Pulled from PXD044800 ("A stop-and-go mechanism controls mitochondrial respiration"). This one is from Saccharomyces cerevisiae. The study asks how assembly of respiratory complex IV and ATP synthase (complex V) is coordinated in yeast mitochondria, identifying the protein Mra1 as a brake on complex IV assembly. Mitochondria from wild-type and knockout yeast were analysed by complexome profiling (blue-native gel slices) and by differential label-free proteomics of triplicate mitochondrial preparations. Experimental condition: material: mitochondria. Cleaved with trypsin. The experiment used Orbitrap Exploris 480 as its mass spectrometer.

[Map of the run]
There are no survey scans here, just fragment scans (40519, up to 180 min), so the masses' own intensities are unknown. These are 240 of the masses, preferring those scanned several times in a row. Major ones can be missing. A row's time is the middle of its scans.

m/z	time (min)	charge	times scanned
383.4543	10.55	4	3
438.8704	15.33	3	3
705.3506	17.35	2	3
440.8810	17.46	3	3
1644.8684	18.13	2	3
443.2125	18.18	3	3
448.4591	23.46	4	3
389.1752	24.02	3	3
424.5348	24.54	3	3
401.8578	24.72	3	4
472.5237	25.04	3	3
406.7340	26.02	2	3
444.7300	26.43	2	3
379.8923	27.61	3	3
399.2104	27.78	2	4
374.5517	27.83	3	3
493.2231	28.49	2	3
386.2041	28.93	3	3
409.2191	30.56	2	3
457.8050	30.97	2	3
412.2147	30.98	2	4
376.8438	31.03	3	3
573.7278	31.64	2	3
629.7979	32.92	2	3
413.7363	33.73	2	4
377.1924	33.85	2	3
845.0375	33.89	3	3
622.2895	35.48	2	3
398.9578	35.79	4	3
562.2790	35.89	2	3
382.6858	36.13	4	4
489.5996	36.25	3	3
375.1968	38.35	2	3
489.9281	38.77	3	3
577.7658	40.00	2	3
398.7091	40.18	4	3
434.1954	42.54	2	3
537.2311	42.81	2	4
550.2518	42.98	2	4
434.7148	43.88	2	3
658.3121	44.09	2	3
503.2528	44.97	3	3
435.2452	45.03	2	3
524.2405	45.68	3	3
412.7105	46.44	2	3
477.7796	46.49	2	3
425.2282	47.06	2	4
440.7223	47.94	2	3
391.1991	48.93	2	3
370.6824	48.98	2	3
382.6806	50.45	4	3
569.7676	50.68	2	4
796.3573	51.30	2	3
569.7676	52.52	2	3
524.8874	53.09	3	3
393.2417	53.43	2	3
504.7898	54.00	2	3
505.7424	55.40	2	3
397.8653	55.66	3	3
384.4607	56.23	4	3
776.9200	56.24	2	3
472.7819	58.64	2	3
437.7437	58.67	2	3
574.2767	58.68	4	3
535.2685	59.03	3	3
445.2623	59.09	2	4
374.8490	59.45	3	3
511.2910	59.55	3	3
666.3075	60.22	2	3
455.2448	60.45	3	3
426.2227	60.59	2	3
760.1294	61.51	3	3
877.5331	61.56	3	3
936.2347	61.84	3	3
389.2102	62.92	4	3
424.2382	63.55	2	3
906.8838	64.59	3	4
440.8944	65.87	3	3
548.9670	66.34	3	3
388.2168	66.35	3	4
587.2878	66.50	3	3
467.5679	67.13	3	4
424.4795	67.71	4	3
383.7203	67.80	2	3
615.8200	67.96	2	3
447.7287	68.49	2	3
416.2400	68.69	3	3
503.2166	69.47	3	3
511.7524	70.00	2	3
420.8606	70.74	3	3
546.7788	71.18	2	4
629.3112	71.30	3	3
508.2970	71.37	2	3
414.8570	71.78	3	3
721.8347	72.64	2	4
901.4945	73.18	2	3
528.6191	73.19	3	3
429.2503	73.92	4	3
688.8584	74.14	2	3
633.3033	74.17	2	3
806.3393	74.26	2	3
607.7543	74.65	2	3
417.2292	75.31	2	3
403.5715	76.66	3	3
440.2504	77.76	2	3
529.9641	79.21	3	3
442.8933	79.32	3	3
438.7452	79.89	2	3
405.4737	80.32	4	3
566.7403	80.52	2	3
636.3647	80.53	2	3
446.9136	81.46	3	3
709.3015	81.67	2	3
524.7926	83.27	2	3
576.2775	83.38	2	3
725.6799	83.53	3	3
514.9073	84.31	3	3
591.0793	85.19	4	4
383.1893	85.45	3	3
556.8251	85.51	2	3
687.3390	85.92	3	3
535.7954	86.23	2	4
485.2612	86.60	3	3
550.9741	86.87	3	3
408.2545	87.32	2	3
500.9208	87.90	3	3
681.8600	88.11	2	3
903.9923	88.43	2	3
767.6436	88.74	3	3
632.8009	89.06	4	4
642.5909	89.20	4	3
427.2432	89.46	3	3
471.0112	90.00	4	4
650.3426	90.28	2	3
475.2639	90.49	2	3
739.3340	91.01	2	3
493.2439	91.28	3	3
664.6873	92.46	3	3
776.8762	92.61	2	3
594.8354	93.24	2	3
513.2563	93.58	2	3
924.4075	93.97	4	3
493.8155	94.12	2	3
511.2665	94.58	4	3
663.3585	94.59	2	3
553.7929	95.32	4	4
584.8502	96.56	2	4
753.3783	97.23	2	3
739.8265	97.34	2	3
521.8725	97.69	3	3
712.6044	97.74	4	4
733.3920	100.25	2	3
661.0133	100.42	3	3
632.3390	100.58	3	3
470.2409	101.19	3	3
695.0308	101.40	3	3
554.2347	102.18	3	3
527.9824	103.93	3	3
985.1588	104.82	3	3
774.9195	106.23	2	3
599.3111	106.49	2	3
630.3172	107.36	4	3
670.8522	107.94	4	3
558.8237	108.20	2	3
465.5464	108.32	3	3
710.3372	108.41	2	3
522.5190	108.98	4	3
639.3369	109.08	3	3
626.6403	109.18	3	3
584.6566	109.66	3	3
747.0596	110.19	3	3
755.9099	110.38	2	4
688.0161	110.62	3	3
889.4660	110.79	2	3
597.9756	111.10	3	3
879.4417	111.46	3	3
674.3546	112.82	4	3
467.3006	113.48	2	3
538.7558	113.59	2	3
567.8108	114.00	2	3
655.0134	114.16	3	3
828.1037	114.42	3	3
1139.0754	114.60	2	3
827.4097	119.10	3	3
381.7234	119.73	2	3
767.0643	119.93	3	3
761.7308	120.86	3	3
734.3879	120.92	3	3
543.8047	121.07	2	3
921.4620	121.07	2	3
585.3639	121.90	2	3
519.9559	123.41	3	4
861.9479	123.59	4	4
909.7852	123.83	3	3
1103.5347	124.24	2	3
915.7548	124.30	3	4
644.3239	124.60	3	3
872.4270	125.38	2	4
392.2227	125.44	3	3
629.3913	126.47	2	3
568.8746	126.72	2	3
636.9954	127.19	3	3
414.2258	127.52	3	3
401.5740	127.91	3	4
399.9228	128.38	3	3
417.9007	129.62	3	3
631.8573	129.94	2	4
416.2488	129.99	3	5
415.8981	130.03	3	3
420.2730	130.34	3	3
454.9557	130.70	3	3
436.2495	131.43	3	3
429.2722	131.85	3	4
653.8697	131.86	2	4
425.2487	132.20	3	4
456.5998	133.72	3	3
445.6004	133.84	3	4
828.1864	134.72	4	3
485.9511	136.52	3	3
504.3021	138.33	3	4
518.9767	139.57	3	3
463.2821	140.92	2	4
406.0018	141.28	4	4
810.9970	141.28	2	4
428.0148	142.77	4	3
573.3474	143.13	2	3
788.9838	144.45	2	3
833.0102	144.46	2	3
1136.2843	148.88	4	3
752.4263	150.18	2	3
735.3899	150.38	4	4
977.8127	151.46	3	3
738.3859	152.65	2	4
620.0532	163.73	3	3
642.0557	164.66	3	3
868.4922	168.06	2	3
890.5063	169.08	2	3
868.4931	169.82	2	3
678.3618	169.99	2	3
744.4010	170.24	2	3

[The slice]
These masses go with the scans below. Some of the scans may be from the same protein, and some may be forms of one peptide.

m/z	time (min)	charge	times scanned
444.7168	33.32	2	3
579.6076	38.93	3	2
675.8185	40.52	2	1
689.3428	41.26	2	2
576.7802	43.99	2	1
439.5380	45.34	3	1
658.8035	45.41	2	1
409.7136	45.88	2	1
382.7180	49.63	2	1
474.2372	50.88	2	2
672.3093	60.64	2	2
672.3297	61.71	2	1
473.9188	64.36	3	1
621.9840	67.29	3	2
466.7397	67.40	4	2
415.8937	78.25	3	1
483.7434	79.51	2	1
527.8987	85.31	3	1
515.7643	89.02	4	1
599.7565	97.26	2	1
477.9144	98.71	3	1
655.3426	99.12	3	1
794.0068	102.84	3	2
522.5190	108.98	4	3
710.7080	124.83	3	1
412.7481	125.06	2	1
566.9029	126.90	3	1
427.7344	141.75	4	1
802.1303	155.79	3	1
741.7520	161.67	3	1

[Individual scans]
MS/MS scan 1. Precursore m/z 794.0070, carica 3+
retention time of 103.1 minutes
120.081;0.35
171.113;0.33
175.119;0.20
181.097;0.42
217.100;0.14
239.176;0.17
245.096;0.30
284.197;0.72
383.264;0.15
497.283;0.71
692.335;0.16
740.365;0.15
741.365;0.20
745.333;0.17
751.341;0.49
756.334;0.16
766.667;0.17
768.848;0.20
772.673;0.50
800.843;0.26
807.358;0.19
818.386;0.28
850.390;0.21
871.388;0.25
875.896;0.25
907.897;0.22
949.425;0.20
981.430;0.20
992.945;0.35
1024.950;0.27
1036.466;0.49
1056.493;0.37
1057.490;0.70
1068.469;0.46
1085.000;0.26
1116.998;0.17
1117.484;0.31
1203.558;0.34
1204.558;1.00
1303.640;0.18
Assigned peaks: 120.081 [immonium F], 175.119 [y1], 181.097 [y3++], 217.100 [a2], 245.096 [b2], 692.335 [y6-CH4SO], 756.334 [y6], 768.848 [y13-CH4SO++], 772.673 [precursor-CH4SO+++], 800.843 [y13++], 818.386 [y14-CH4SO++], 850.390 [y14++], 875.896 [y15-CH4SO++], 907.897 [y15++], 981.430 [y16++], 992.945 [y17-CH4SO++], 1024.950 [y17++], 1036.466 [y18-CH4SO++], 1068.469 [y18++], 1116.998 [y19++]
Putative peptide: M[Oxidation]PSSFDVTERDLDDM[Oxidation]TFGER, 99%
From: Respiratory supercomplex factor 1, mitochondrial (RCF1, Q03713)

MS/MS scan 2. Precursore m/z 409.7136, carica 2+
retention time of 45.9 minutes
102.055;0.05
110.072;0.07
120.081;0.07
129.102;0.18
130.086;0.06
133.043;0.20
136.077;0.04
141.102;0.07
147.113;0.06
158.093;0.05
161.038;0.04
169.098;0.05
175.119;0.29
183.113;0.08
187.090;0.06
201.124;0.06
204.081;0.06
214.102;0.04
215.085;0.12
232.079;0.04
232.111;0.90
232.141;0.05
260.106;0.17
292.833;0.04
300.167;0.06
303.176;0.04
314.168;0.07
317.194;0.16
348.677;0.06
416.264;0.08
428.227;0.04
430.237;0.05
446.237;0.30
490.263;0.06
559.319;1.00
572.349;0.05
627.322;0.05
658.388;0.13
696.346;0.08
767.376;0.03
Assigned peaks: 102.055 [immonium E], 133.043 [a1], 158.093 [y1-NH3], 175.119 [y1], 232.111 [a2], 260.106 [b2], 300.167 [y3-NH3], 317.194 [y3], 428.227 [y4-H2O], 446.237 [y4], 559.319 [y5], 658.388 [y6]
Putative peptide: C[Carbamidomethyl]VLEAAR, 99%
From: Cysteine desulfurase, mitochondrial (NFS1, P25374)

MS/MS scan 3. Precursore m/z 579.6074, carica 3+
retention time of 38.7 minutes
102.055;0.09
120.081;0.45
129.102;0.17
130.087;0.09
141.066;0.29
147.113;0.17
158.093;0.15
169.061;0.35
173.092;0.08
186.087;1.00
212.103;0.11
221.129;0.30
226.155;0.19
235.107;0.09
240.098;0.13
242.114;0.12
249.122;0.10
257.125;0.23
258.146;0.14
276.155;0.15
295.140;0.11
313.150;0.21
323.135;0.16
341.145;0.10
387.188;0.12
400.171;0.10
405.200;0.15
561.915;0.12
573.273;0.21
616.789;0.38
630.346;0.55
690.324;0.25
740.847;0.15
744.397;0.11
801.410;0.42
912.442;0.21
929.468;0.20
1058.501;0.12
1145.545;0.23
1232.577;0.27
Assigned peaks: 102.055 [immonium E], 120.081 [immonium F], 129.102 [y1-H2O], 130.087 [y1-NH3], 147.113 [y1], 158.093 [a2], 169.061 [b2-NH3], 173.092 [int(AT)], 186.087 [b2], 212.103 [int(NP)], 221.129 [int(TF-CO)], 226.155 [int(PK)], 235.107 [int(FS)], 240.098 [b3-NH3], 249.122 [int(TF)], 257.125 [b3], 258.146 [y2-H2O], 276.155 [y2], 341.145 [b4-NH3], 387.188 [y3-H2O], 405.200 [y3], 573.273 [y10++], 616.789 [y11++], 630.346 [y5], 690.324 [y12++], 740.847 [y13++], 744.397 [y6], 801.410 [y7], 912.442 [y8-NH3], 929.468 [y8], 1058.501 [y9], 1145.545 [y10], 1232.577 [y11]
Putative peptide: ANATFSSEQGNPKEEK, 99%
From: Uncharacterized mitochondrial membrane protein FMP10 (FMP10, P40098)

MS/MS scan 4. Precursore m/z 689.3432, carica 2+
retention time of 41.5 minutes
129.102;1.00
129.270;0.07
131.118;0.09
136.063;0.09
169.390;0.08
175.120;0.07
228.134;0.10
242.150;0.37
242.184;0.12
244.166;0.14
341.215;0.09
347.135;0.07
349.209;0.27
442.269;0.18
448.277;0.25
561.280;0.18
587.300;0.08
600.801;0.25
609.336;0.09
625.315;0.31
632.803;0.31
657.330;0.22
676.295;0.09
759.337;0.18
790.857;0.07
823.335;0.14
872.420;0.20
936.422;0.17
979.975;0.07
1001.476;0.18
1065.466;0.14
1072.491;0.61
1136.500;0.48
Assigned peaks: 175.120 [y1], 242.184 [b2], 442.269 [b4], 561.280 [y5], 600.801 [y11-CH4SO++], 632.803 [y11++], 676.295 [y6], 759.337 [y7-CH4SO], 823.335 [y7], 872.420 [y8-CH4SO], 936.422 [y8], 1065.466 [y9], 1072.491 [b10-NH3], 1136.500 [y10]
Putative peptide: LKAELM[Oxidation]DQSGNR, 99%
From: Uncharacterized mitochondrial membrane protein FMP10 (FMP10, P40098)

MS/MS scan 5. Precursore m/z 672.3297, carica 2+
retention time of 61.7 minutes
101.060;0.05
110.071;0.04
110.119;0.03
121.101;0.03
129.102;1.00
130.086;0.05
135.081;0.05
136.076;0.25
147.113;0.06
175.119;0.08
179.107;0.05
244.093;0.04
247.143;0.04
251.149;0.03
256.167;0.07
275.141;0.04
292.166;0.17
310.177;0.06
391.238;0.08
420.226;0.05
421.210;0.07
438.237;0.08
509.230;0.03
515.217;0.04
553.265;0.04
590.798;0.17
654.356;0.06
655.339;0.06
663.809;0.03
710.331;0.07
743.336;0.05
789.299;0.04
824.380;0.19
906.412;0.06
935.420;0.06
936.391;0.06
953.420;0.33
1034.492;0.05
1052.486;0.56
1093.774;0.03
Assigned peaks: none
Putative peptide: no confident match

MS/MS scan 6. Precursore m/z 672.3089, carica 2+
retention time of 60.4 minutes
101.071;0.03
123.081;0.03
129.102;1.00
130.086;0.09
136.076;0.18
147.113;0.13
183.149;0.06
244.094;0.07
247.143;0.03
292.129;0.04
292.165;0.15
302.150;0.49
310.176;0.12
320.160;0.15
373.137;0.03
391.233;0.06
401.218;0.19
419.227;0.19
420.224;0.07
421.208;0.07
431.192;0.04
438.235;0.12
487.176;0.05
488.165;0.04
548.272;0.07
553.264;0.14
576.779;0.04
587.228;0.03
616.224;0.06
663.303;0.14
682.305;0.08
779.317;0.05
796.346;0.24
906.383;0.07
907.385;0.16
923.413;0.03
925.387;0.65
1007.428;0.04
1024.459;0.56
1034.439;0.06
Assigned peaks: 101.071 [immonium Q], 129.102 [y1-H2O], 130.086 [y1-NH3], 136.076 [immonium Y], 147.113 [y1], 244.094 [int(EN)], 292.129 [int(QY)], 292.165 [a2], 302.150 [b2-H2O], 310.176 [y2], 320.160 [b2], 373.137 [int(ENE)], 391.233 [a3], 401.218 [b3-H2O], 419.227 [b3], 420.224 [y3-H2O], 421.208 [y3-NH3], 438.235 [y3], 487.176 [int(NEDQ)], 488.165 [int(ENED)], 548.272 [b4], 553.264 [y4], 576.779 [y9++], 663.303 [precursor-H2O++], 682.305 [y5], 779.317 [y6-NH3], 796.346 [y6], 906.383 [b7], 907.385 [y7-H2O], 925.387 [y7], 1007.428 [y8-NH3], 1024.459 [y8], 1034.439 [b8]
Putative peptide: [Formyl]-YKVENEDQYK, 90%
From: Cytochrome c oxidase subunit 6, mitochondrial (COX6, P00427)

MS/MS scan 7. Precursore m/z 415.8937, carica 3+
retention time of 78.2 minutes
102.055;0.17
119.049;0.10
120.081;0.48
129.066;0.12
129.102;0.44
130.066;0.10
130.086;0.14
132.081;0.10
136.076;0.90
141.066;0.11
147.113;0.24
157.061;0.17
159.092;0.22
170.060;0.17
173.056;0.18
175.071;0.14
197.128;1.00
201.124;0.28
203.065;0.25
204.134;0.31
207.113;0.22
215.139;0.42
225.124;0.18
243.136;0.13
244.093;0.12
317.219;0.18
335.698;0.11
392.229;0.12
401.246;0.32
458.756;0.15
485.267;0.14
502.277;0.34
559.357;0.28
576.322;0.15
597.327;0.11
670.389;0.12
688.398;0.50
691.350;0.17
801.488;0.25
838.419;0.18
Assigned peaks: 102.055 [a1], 129.102 [y1-H2O], 130.086 [y1-NH3], 147.113 [y1], 204.134 [y2], 215.139 [a2], 225.124 [b2-H2O], 243.136 [b2], 317.219 [y3], 335.698 [y6-H2O++], 401.246 [y7++], 458.756 [y8++], 502.277 [y9++], 559.357 [y5], 670.389 [y6-H2O], 688.398 [y6], 801.488 [y7]
Putative peptide: ELSDLENKLGK, 99%
From: Respiratory supercomplex factor 1, mitochondrial (RCF1, Q03713)

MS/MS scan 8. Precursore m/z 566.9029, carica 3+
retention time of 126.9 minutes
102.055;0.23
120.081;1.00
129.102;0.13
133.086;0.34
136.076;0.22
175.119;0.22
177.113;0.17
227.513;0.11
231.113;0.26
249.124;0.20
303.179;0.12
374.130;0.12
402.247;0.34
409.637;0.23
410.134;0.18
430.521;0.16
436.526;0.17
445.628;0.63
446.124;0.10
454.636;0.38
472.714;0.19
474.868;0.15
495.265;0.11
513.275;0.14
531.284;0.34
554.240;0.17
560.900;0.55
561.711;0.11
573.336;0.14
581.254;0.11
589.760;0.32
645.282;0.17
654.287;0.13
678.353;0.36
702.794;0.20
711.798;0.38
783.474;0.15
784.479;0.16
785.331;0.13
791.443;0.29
Assigned peaks: 102.055 [a1], 120.081 [immonium F], 136.076 [immonium Y], 175.119 [y1], 249.124 [a2], 303.179 [y2], 374.130 [b3-H2O], 402.247 [y3], 436.526 [y10+++], 472.714 [y7++], 474.868 [y11+++], 513.275 [y4-H2O], 531.284 [y4], 554.240 [y8++], 560.900 [precursor-H2O+++], 581.254 [y9-NH3++], 589.760 [y9++], 645.282 [y10-H2O++], 654.287 [y10++], 678.353 [y5], 702.794 [y11-H2O++], 711.798 [y11++], 785.331 [y12++], 791.443 [y6]
Putative peptide: EFDEAYDLFEVQR and a calcium ion in place of two protons (+37.947 Da), position not fixed by the fragments, 90%
From: Cytochrome c oxidase subunit 6, mitochondrial (COX6, P00427)

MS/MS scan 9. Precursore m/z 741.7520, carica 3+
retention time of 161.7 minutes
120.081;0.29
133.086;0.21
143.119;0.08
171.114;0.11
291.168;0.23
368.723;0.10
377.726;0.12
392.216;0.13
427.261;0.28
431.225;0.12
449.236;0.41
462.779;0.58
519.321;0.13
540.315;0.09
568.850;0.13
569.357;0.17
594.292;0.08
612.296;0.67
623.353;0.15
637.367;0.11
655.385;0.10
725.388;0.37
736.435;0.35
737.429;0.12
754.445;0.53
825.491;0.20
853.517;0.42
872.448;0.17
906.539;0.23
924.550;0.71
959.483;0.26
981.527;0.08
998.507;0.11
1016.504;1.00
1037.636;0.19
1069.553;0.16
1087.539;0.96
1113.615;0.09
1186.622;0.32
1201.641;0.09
Assigned peaks: 120.081 [immonium F], 143.119 [int(GL-CO)], 171.114 [int(GL)], 291.168 [y3], 392.216 [y4], 431.225 [y5-H2O], 449.236 [y5], 540.315 [b6], 594.292 [y6-H2O], 612.296 [y6], 623.353 [b7-H2O], 725.388 [y7], 736.435 [b8-H2O], 737.429 [b8-NH3], 754.445 [b8], 853.517 [b9], 872.448 [y8], 906.539 [b10-H2O], 924.550 [b10], 959.483 [y9], 998.507 [y10-H2O], 1016.504 [y10], 1037.636 [b11], 1087.539 [y11], 1186.622 [y12]
Putative peptide: VGLQAATLVALVAGSFIYGTSGK, 99%
From: Respiratory supercomplex factor 1, mitochondrial (RCF1, Q03713)

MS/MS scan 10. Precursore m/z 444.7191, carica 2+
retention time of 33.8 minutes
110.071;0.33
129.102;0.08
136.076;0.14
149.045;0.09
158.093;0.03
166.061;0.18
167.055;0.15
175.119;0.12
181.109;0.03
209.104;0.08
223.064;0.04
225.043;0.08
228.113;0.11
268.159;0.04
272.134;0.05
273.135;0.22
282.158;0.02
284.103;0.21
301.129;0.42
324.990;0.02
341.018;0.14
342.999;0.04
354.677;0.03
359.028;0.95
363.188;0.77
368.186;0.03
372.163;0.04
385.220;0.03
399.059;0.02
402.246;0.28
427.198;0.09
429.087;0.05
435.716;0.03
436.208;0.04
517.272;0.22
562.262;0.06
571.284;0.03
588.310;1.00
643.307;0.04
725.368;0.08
Assigned peaks: 110.071 [immonium H], 136.076 [immonium Y], 158.093 [y1-NH3], 175.119 [y1], 181.109 [int(HA-CO)], 209.104 [int(HA)], 272.134 [y2-NH3], 273.135 [a2], 301.129 [b2], 354.677 [y6-NH3++], 363.188 [y6++], 372.163 [b3], 385.220 [y3-NH3], 402.246 [y3], 435.716 [precursor-H2O++], 436.208 [precursor-NH3++], 517.272 [y4], 571.284 [y5-NH3], 588.310 [y5], 725.368 [y6]
Putative peptide: YHADLNR, 99%
From: Uncharacterized mitochondrial membrane protein FMP10 (FMP10, P40098)

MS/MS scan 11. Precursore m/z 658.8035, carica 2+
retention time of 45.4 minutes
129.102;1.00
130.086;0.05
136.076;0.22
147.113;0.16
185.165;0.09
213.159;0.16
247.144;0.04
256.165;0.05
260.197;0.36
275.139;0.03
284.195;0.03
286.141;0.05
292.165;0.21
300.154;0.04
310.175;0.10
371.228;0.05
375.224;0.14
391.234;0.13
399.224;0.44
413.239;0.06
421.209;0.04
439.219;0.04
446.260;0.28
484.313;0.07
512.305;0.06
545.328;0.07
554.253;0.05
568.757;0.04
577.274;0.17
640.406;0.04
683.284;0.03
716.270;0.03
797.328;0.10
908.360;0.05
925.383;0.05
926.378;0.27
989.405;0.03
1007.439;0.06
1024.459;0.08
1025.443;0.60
Compared with scan 6, this peptide measures about 27.01 Da lighter. Recurring here: scan 6's y1 and y2. Moved by the same mass: that scan's b8 to 1007.439.
Assigned peaks: 129.102 [y1-H2O], 130.086 [y1-NH3], 136.076 [immonium Y], 147.113 [y1], 275.139 [b2-NH3], 292.165 [b2], 310.175 [y2], 391.234 [b3], 421.209 [y3-H2O], 439.219 [y3], 554.253 [y4], 568.757 [y9-NH3++], 577.274 [y9++], 683.284 [y5], 797.328 [y6], 908.360 [y7-H2O], 926.378 [y7], 989.405 [b8-H2O], 1007.439 [b8], 1025.443 [y8]
Putative peptide: YKVENEDQ[Deamidated]YK, 99%
From: Cytochrome c oxidase subunit 6, mitochondrial (COX6, P00427)

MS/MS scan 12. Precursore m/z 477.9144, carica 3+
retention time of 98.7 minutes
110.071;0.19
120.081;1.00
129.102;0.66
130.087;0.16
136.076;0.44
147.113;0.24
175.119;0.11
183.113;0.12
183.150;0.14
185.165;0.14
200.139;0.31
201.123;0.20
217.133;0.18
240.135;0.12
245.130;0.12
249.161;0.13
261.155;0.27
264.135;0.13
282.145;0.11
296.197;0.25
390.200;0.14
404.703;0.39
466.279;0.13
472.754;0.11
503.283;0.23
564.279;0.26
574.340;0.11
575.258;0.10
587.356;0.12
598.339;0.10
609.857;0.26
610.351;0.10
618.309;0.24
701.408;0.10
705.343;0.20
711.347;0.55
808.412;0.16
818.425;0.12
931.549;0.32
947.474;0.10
Assigned peaks: 129.102 [y1-H2O], 130.087 [y1-NH3], 147.113 [y1], 200.139 [a2], 261.155 [y2], 390.200 [y3], 503.283 [y4], 618.309 [y5], 705.343 [y6], 818.425 [y7], 947.474 [y8]
Putative peptide: NLEKELSDLENK, 99%
From: Respiratory supercomplex factor 1, mitochondrial (RCF1, Q03713)

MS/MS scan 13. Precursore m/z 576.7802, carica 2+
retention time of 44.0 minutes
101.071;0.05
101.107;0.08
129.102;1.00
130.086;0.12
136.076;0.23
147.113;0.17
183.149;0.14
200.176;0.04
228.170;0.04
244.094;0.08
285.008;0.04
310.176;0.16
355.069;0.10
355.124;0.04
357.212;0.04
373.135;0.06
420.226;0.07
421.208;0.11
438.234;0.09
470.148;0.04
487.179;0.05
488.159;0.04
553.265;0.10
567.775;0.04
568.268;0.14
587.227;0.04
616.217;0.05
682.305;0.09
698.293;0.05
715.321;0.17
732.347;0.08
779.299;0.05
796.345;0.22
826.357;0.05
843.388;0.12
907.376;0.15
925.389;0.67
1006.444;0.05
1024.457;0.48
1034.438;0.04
Against scan 11, the neutral mass is about 164.05 Da lighter. Shared peaks include scan 11's y1 and y2. Moved by the same mass: scan 11's b8 to 843.388 (b7 here).
Assigned peaks: 101.071 [immonium Q], 101.107 [a1], 129.102 [y1-H2O], 130.086 [y1-NH3], 136.076 [immonium Y], 147.113 [y1], 200.176 [a2], 228.170 [b2], 244.094 [int(EN)], 310.176 [y2], 355.124 [int(ENE-H2O)], 357.212 [b3], 373.135 [int(ENE)], 420.226 [y3-H2O], 421.208 [y3-NH3], 438.234 [y3], 487.179 [int(NEDQ)], 488.159 [int(ENED)], 553.265 [y4], 567.775 [precursor-H2O++], 568.268 [precursor-NH3++], 682.305 [y5], 698.293 [b6-NH3], 715.321 [b6], 796.345 [y6], 826.357 [b7-NH3], 843.388 [b7], 907.376 [y7-H2O], 925.389 [y7], 1006.444 [b8], 1024.457 [y8]
Putative peptide: KVENEDQYK, 99%
From: Cytochrome c oxidase subunit 6, mitochondrial (COX6, P00427)

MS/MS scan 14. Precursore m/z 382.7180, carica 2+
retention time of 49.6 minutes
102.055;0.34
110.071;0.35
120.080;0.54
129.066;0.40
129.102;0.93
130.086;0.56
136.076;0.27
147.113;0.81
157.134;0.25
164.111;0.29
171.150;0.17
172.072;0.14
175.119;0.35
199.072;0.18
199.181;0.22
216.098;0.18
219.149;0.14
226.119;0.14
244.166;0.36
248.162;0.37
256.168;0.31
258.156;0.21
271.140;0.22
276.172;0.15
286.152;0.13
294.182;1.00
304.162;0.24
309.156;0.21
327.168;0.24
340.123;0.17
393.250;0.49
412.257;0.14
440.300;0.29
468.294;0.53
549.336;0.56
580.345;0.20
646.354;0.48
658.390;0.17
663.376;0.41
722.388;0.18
Assigned peaks: 120.080 [immonium F], 129.102 [y1-H2O], 130.086 [y1-NH3], 147.113 [y1], 199.072 [b2-NH3], 216.098 [b2], 256.168 [int(GVV)], 271.140 [int(NGV)], 276.172 [y2-H2O], 294.182 [y2], 393.250 [y3], 549.336 [y5], 646.354 [y6-NH3], 663.376 [y6]
Putative peptide: TNGVVFK, 99%
From: Uncharacterized mitochondrial membrane protein FMP10 (FMP10, P40098)

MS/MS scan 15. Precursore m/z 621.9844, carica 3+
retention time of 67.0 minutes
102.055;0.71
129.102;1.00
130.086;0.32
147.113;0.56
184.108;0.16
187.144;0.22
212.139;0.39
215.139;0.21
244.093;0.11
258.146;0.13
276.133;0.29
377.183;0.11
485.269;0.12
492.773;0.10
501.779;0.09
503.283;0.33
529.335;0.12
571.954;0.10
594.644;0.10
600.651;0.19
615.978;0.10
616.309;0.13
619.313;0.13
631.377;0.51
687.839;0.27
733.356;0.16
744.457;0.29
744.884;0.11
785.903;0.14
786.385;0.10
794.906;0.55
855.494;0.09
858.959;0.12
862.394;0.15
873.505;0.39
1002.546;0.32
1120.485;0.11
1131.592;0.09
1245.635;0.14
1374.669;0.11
Assigned peaks: 102.055 [immonium E], 129.102 [y1-H2O], 130.086 [y1-NH3], 147.113 [y1], 187.144 [int(TL-CO)], 212.139 [b2-CH4SO], 215.139 [int(TL)], 244.093 [int(EN)], 258.146 [y2-H2O], 276.133 [b2], 377.183 [b3], 485.269 [y4-H2O], 492.773 [y8-H2O++], 501.779 [y8++], 503.283 [y4], 600.651 [precursor-CH4SO+++], 615.978 [precursor-H2O+++], 616.309 [precursor-NH3+++], 619.313 [b5], 631.377 [y5], 687.839 [y11++], 733.356 [b6], 744.457 [y6], 785.903 [b13-H2O++], 786.385 [b13-NH3++], 794.906 [b13++], 855.494 [y7-H2O], 858.959 [y14++], 862.394 [b7], 873.505 [y7], 1002.546 [y8], 1120.485 [b9], 1131.592 [y9], 1245.635 [y10], 1374.669 [y11]
Putative peptide: M[Oxidation]KTLENEEEIKNLEK, 99%
From: Respiratory supercomplex factor 1, mitochondrial (RCF1, Q03713)

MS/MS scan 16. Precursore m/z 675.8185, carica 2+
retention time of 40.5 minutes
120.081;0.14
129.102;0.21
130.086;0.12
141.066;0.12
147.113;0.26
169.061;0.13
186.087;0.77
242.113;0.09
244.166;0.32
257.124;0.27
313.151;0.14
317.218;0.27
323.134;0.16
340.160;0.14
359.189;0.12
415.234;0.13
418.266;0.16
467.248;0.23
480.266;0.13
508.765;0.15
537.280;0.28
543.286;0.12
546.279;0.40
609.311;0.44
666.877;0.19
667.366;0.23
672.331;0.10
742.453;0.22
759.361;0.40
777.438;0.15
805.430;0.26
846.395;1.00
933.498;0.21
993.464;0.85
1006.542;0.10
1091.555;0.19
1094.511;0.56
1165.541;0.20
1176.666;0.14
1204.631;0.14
Compared with scan 3, this peptide measures about 386.18 Da lighter. The peaks in common include that scan's b2, b3 and y1. Moved by the same mass: that scan's y5 to 244.166 (y2 here), y7 to 415.234 (y4 here), y8 to 543.286 (y5 here), y9 to 672.331 (y6 here), y10 to 759.361 (y7 here).
Assigned peaks: 120.081 [immonium F], 129.102 [y1-H2O], 130.086 [y1-NH3], 147.113 [y1], 169.061 [b2-NH3], 186.087 [b2], 244.166 [y2], 257.124 [b3], 340.160 [b4-H2O], 415.234 [y4], 543.286 [y5], 672.331 [y6], 759.361 [y7], 846.395 [y8], 993.464 [y9], 1094.511 [y10], 1165.541 [y11]
Putative peptide: ANATFSSEQGNPK, 99%
From: Uncharacterized mitochondrial membrane protein FMP10 (FMP10, P40098)
Probable second peptide in the scan: RSVHEPVQTGLK (2+), giving 317.218 [y3], 418.266 [y4], 480.266 [b4], 609.311 [b5], 805.430 [b7], 1091.555 [b10]

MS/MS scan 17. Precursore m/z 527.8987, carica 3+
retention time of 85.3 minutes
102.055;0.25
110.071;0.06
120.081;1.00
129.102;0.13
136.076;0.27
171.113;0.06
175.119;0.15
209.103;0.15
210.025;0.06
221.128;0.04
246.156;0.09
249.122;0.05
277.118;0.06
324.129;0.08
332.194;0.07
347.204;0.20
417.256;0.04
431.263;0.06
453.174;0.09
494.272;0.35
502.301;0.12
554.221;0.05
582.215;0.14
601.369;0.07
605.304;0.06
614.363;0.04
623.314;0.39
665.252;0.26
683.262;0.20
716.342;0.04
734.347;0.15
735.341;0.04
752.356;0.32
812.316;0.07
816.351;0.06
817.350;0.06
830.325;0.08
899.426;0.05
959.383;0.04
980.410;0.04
Assigned peaks: 102.055 [immonium E], 110.071 [immonium H], 120.081 [immonium F], 175.119 [y1], 209.103 [b2], 221.128 [int(TF-CO)], 246.156 [y2], 249.122 [int(TF)], 277.118 [int(FE)], 324.129 [b3], 347.204 [y3], 453.174 [b4], 494.272 [y4], 554.221 [a5], 582.215 [b5], 605.304 [y5-H2O], 623.314 [y5], 665.252 [b6-H2O], 683.262 [b6], 734.347 [y6-H2O], 752.356 [y6], 812.316 [b7-H2O], 830.325 [b7], 899.426 [y7]
Putative peptide: AHDEETFEEFTAR, 99%
From: Cytochrome c oxidase subunit 6, mitochondrial (COX6, P00427)

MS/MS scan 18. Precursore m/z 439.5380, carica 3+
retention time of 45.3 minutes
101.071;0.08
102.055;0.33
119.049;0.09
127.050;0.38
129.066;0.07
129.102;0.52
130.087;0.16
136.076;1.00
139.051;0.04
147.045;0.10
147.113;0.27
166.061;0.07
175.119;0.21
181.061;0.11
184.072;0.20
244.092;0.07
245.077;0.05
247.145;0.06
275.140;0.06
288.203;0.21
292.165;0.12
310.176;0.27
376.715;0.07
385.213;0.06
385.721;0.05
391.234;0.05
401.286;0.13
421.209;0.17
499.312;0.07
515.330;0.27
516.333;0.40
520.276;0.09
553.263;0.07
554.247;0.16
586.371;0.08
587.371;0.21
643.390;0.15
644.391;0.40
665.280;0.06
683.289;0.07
Same neutral mass as scan 11, at another charge and at about the same time. Recurring here: that scan's b2, b3, y1, y2, y4 and y5.
Assigned peaks: 102.055 [immonium E], 129.102 [y1-H2O], 130.087 [y1-NH3], 136.076 [immonium Y], 147.113 [y1], 275.140 [b2-NH3], 292.165 [b2], 310.176 [y2], 391.234 [b3], 421.209 [y3-H2O], 520.276 [b4], 554.247 [y4], 665.280 [y5-H2O], 683.289 [y5]
Putative peptide: YKVENEDQ[Deamidated]YK, 95%
From: Cytochrome c oxidase subunit 6, mitochondrial (COX6, P00427)

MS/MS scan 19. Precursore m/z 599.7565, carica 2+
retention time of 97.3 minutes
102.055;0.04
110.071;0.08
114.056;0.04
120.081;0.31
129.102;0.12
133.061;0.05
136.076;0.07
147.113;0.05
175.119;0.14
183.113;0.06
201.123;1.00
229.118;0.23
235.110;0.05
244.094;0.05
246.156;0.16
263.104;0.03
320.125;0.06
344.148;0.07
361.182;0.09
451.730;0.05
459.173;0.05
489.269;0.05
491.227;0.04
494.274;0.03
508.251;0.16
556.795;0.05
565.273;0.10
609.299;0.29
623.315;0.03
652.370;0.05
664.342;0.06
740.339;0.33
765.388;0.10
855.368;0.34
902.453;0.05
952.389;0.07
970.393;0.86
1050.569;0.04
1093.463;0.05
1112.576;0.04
Assigned peaks: 102.055 [immonium E], 120.081 [immonium F], 175.119 [y1], 201.123 [a2], 229.118 [b2], 344.148 [b3], 361.182 [y3], 459.173 [b4], 491.227 [y4-NH3], 508.251 [y4], 609.299 [y5], 740.339 [y6], 855.368 [y7], 952.389 [y8-H2O], 970.393 [y8]
Putative peptide: DLDDMTFGER, 99%
From: Respiratory supercomplex factor 1, mitochondrial (RCF1, Q03713)

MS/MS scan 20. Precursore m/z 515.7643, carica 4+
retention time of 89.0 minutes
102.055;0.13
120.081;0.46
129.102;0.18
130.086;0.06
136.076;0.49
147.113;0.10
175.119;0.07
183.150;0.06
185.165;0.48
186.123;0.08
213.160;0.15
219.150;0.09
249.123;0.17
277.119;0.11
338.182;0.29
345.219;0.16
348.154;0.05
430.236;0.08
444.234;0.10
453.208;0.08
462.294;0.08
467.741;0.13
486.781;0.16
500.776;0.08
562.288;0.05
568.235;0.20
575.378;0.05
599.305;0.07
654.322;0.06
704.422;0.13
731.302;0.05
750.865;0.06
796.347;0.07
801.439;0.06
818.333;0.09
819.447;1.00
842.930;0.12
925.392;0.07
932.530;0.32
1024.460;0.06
Assigned peaks: 102.055 [immonium E], 120.081 [immonium F], 129.102 [y1-H2O], 130.086 [y1-NH3], 136.076 [immonium Y], 147.113 [y1], 219.150 [a2], 348.154 [int(FEA)], 562.288 [y13+++], 654.322 [y15+++], 750.865 [y11++], 796.347 [y6], 842.930 [y13++], 925.392 [y7], 1024.460 [y8]
Putative peptide: VFEALK[Carbamidomethyl]YKVENEDQYK, 20%; VFEALKYK[Carbamidomethyl]VENEDQYK, 20%
Localization is not certain.
From: Cytochrome c oxidase subunit 6, mitochondrial (COX6, P00427), if the peptide is right

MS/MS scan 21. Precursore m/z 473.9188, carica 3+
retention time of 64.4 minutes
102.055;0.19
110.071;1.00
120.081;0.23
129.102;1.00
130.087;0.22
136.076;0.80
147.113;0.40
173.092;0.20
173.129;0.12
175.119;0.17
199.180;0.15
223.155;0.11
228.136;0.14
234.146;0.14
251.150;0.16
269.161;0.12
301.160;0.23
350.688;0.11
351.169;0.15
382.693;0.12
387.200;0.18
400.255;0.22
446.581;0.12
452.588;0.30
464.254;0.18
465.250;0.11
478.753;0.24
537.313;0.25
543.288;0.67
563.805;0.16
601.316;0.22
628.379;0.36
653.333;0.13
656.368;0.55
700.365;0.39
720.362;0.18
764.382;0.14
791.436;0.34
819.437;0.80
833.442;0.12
Assigned peaks: 102.055 [immonium E], 110.071 [immonium H], 129.102 [y1-H2O], 130.087 [y1-NH3], 136.076 [immonium Y], 147.113 [y1], 223.155 [int(HL-CO)], 251.150 [int(HL)], 269.161 [y5-CH4SO++], 301.160 [y5++], 351.169 [y3], 382.693 [y6++], 387.200 [b3], 400.255 [y4-CH4SO], 452.588 [precursor-CH4SO+++], 464.254 [y4], 478.753 [b8++], 537.313 [y5-CH4SO], 543.288 [b5], 563.805 [b10++], 601.316 [y5], 628.379 [a6], 656.368 [b6], 764.382 [y6], 819.437 [b7]
Putative peptide: RETVGLYHLGM[Oxidation]K, 99%
From: Uncharacterized mitochondrial membrane protein FMP10 (FMP10, P40098)

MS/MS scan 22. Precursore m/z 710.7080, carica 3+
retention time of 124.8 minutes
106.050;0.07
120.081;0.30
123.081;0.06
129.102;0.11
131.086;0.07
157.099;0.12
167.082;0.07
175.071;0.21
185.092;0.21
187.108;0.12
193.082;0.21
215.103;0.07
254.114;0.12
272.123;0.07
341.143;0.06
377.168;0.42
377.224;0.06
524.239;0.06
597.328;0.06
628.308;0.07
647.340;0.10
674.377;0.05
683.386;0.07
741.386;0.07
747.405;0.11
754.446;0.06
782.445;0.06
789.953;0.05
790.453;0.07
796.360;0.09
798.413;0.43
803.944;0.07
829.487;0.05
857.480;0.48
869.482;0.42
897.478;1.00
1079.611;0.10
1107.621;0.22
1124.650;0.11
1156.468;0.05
Assigned peaks: 106.050 [y1], 120.081 [immonium F], 129.102 [int(GV-CO)], 157.099 [int(GV)], 167.082 [int(PS-H2O)], 175.071 [y2-H2O], 185.092 [int(PS)], 187.108 [a2], 193.082 [y2], 215.103 [b2], 254.114 [int(PSS-H2O)], 272.123 [int(PSS)], 377.168 [y4], 524.239 [y5], 597.328 [int(PLKEE)], 628.308 [b5], 674.377 [b12-NH3++], 741.386 [b6], 747.405 [b13++], 798.413 [b7], 803.944 [b14++], 869.482 [a8], 897.478 [b8], 1107.621 [b10]
Putative peptide: DVRQELGVPLKEELFPSSS, 99%
From: Cytochrome c oxidase subunit 6, mitochondrial (COX6, P00427)

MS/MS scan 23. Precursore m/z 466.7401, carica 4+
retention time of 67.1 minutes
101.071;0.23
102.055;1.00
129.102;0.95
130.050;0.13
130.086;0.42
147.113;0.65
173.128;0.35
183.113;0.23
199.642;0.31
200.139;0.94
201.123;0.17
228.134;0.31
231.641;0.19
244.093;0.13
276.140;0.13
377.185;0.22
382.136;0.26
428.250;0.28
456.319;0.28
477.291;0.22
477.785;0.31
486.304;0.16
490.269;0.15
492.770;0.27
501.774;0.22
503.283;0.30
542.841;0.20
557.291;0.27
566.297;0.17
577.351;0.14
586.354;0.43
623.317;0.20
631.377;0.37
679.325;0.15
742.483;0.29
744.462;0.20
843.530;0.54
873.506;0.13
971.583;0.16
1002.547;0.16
Same neutral mass as scan 15, in a different charge state and at about the same time. The peaks in common include that scan's b3, y1, y4, y5, y6, y7, y8 and y8++.
Assigned peaks: 102.055 [immonium E], 129.102 [y1-H2O], 130.086 [y1-NH3], 147.113 [y1], 276.140 [b2], 377.185 [b3], 428.250 [y7-H2O++], 490.269 [b4], 492.770 [y8-H2O++], 501.774 [y8++], 503.283 [y4], 557.291 [y9-H2O++], 566.297 [y9++], 623.317 [y10++], 631.377 [y5], 679.325 [y11-NH3++], 744.462 [y6], 873.506 [y7], 1002.547 [y8]
Putative peptide: M[Oxidation]KTLENEEEIKNLEK, 99%
From: Respiratory supercomplex factor 1, mitochondrial (RCF1, Q03713)

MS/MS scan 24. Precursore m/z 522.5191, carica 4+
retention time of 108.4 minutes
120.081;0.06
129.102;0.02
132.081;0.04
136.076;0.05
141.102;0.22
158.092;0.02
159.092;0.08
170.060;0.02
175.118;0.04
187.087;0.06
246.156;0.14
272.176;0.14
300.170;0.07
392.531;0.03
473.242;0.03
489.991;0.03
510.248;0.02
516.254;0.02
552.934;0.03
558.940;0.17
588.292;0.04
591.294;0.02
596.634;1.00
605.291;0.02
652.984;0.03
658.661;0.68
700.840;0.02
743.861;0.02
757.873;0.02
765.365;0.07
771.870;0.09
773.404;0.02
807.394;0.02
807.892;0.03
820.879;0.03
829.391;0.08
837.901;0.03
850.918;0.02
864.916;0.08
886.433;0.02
Assigned peaks: 158.092 [y1-NH3], 159.092 [immonium W], 175.118 [y1], 246.156 [y2], 272.176 [a2], 300.170 [b2], 392.531 [y9+++], 473.242 [y11+++], 516.254 [y12+++], 558.940 [y13+++], 588.292 [y9++], 596.634 [y14+++], 605.291 [y5], 658.661 [y15+++], 700.840 [y11-NH3++], 765.365 [y12-NH3++], 829.391 [y13-NH3++], 837.901 [y13++]
Putative peptide: LWIQELERREEETEAR, 99%
From: Respiratory supercomplex factor 1, mitochondrial (RCF1, Q03713)

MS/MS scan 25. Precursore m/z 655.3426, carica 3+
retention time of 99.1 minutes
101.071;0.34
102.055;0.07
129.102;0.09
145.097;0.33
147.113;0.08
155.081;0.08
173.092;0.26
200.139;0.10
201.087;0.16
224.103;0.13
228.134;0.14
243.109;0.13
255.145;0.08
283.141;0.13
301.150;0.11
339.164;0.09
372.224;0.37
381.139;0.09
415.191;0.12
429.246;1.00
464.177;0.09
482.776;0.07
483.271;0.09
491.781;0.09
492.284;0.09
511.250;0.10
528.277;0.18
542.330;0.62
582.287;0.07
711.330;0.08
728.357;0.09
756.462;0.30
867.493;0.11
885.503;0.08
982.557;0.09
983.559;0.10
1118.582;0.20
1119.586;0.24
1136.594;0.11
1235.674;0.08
Assigned peaks: none
Putative peptide: unidentified

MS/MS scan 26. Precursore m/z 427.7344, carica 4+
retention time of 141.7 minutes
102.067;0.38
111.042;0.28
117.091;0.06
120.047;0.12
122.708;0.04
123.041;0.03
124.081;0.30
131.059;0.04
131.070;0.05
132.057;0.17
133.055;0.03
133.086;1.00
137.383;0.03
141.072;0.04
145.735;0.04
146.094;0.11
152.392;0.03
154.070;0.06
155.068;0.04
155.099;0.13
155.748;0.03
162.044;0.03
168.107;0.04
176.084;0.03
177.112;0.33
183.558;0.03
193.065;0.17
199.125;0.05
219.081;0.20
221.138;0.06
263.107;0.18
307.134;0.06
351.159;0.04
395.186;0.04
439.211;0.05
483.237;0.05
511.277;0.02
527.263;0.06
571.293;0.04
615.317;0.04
Assigned peaks: none
Putative peptide: unassigned

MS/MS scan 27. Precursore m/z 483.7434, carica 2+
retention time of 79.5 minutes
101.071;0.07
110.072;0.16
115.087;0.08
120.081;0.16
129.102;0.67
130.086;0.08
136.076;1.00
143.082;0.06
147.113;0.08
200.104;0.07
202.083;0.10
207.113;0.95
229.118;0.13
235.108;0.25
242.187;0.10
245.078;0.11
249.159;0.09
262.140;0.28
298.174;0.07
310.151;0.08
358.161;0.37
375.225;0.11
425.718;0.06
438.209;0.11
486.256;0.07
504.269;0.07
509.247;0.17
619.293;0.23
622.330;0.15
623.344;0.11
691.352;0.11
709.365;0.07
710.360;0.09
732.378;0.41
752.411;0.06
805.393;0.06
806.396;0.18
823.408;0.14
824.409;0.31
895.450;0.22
Assigned peaks: 136.076 [immonium Y], 207.113 [a2], 229.118 [int(LD)], 235.108 [b2], 242.187 [int(LK)], 245.078 [int(DE)], 262.140 [y2], 310.151 [y5++], 358.161 [int(LDE)], 375.225 [y3], 486.256 [y4-H2O], 504.269 [y4], 619.293 [y5], 732.378 [y6], 895.450 [y7]
Putative peptide: AYLDELKD, 99%
From: Cytochrome c oxidase subunit 6, mitochondrial (COX6, P00427)

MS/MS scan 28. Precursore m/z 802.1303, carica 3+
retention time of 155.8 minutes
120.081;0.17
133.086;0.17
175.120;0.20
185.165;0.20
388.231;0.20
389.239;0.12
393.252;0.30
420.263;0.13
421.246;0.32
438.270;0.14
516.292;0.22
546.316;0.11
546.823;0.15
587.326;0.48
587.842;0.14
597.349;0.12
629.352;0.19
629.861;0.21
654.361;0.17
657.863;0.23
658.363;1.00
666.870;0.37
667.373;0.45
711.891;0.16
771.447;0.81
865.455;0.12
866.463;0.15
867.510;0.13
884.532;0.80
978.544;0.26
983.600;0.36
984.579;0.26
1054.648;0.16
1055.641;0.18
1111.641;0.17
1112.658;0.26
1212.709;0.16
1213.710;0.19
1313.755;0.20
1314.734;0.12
Assigned peaks: 175.120 [y1], 388.231 [y3], 420.263 [b4-H2O], 421.246 [b4-NH3], 438.270 [b4], 516.292 [y4], 587.326 [y5], 654.361 [int(PIGC[Carbamidomethyl]LL)], 658.363 [y6], 771.447 [y7], 865.455 [b8], 867.510 [y8-NH3], 884.532 [y8], 978.544 [b9], 983.600 [y9], 1212.709 [y12], 1213.710 [y12 iso1], 1313.755 [y13]
Putative peptide: QPLVPIGC[Carbamidomethyl]LLTTGAVILAAQNVR, 99%
From: Respiratory supercomplex factor 1, mitochondrial (RCF1, Q03713)

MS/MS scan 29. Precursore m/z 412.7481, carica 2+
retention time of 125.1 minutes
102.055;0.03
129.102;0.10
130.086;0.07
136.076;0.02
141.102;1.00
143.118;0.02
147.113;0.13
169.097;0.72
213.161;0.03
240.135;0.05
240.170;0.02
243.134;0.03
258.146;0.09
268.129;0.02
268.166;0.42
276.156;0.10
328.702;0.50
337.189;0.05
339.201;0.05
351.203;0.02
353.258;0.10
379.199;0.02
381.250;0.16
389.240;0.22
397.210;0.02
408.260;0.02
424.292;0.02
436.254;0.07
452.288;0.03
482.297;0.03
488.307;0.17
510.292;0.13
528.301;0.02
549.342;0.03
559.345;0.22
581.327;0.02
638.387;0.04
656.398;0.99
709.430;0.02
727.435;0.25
Assigned peaks: 102.055 [immonium E], 129.102 [y1-H2O], 130.086 [y1-NH3], 141.102 [a2], 147.113 [y1], 169.097 [b2], 213.161 [int(VI)], 240.135 [int(APA)], 243.134 [int(IE)], 258.146 [y2-H2O], 268.166 [int(PAV)], 276.156 [y2], 328.702 [y6++], 337.189 [b4], 339.201 [int(APAV)], 381.250 [int(PAVI)], 389.240 [y3], 408.260 [a5], 436.254 [b5], 488.307 [y4], 510.292 [int(PAVIE)], 549.342 [b6], 559.345 [y5], 638.387 [y6-H2O], 656.398 [y6], 709.430 [y7-H2O], 727.435 [y7]
Putative peptide: PAPAVIEK, 99%
From: Cytochrome c oxidase subunit 6, mitochondrial (COX6, P00427)

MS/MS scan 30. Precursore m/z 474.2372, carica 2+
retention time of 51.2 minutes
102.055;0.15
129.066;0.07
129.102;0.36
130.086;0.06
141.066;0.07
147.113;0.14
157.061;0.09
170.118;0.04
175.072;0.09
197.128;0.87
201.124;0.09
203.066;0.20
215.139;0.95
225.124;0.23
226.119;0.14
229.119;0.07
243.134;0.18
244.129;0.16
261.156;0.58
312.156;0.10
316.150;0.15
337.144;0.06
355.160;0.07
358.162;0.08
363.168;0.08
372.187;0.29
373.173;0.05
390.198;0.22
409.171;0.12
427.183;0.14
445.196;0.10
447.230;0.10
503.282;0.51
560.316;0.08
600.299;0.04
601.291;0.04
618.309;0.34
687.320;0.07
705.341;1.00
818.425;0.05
Relative to scan 7, the neutral mass is about 298.20 Da lighter. Shared peaks include that scan's b2 and y1. Shifted by that mass: that scan's y5 to 261.156 (y2 here), y6 to 390.198 (y3 here), y7 to 503.282 (y4 here).
Assigned peaks: 102.055 [a1], 129.102 [y1-H2O], 130.086 [y1-NH3], 147.113 [y1], 175.072 [int(SD-CO)], 201.124 [int(LS)], 203.066 [int(SD)], 215.139 [a2], 225.124 [b2-H2O], 229.119 [int(DL)], 243.134 [b2], 244.129 [y2-NH3], 261.156 [y2], 312.156 [b3-H2O], 316.150 [int(LSD)], 358.162 [int(DLE)], 372.187 [y3-H2O], 373.173 [y3-NH3], 390.198 [y3], 427.183 [b4-H2O], 445.196 [b4], 503.282 [y4], 600.299 [y5-H2O], 618.309 [y5], 687.320 [b6], 705.341 [y6], 818.425 [y7]
Putative peptide: ELSDLENK, 99%
From: Respiratory supercomplex factor 1, mitochondrial (RCF1, Q03713)

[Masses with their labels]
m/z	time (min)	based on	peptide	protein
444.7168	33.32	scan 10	YHADLNR	FMP10
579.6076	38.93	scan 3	ANATFSSEQGNPKEEK	FMP10
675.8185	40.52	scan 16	ANATFSSEQGNPK	FMP10
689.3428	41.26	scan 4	LKAELM[Oxidation]DQSGNR	FMP10
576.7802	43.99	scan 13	KVENEDQYK	COX6
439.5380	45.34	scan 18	YKVENEDQ[Deamidated]YK	COX6
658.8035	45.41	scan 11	YKVENEDQ[Deamidated]YK	COX6
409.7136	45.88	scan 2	C[Carbamidomethyl]VLEAAR	NFS1
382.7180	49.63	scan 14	TNGVVFK	FMP10
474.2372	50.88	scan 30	ELSDLENK	RCF1
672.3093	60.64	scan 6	[Formyl]-YKVENEDQYK	COX6
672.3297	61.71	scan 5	unassigned	-
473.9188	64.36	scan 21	RETVGLYHLGM[Oxidation]K	FMP10
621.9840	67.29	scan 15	M[Oxidation]KTLENEEEIKNLEK	RCF1
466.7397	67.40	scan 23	M[Oxidation]KTLENEEEIKNLEK	RCF1
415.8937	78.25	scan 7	ELSDLENKLGK	RCF1
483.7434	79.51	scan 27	AYLDELKD	COX6
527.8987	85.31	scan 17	AHDEETFEEFTAR	COX6
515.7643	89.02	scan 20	VFEALK[Carbamidomethyl]YKVENEDQYK (only a guess)	COX6, if the peptide is right
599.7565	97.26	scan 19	DLDDMTFGER	RCF1
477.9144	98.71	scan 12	NLEKELSDLENK	RCF1
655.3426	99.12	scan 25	unassigned	-
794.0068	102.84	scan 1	M[Oxidation]PSSFDVTERDLDDM[Oxidation]TFGER	RCF1
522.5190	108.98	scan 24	LWIQELERREEETEAR	RCF1
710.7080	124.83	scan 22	DVRQELGVPLKEELFPSSS	COX6
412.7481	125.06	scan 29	PAPAVIEK	COX6
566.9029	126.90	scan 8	EFDEAYDLFEVQR with a calcium ion in place of two protons (+37.947 Da); the site is not settled	COX6
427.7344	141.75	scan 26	unassigned	-
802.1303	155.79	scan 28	QPLVPIGC[Carbamidomethyl]LLTTGAVILAAQNVR	RCF1
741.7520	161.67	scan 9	VGLQAATLVALVAGSFIYGTSGK	RCF1

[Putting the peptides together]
- Scans 1, 7, 9, 12, 15, 19, 23, 24, 28 and 30: 9 peptides of Respiratory supercomplex factor 1, mitochondrial (RCF1, Q03713). These scans cover residues 4-23, 31-53, 68-90, 109-124 and 133-158 of its 159 residues.
- Scans 3, 4, 10, 14, 16 and 21: 6 peptides of Uncharacterized mitochondrial membrane protein FMP10 (FMP10, P40098). These scans cover residues 14-20, 73-79, 131-142, 213-224 and 229-244 of its 244 residues.
- Scans 6, 8, 11, 13, 17, 18, 22, 27 and 29: 7 peptides of Cytochrome c oxidase subunit 6, mitochondrial (COX6, P00427). These scans cover residues 43-55, 59-71, 83-90 and 113-148 of its 148 residues. Scan 20 may belong here too.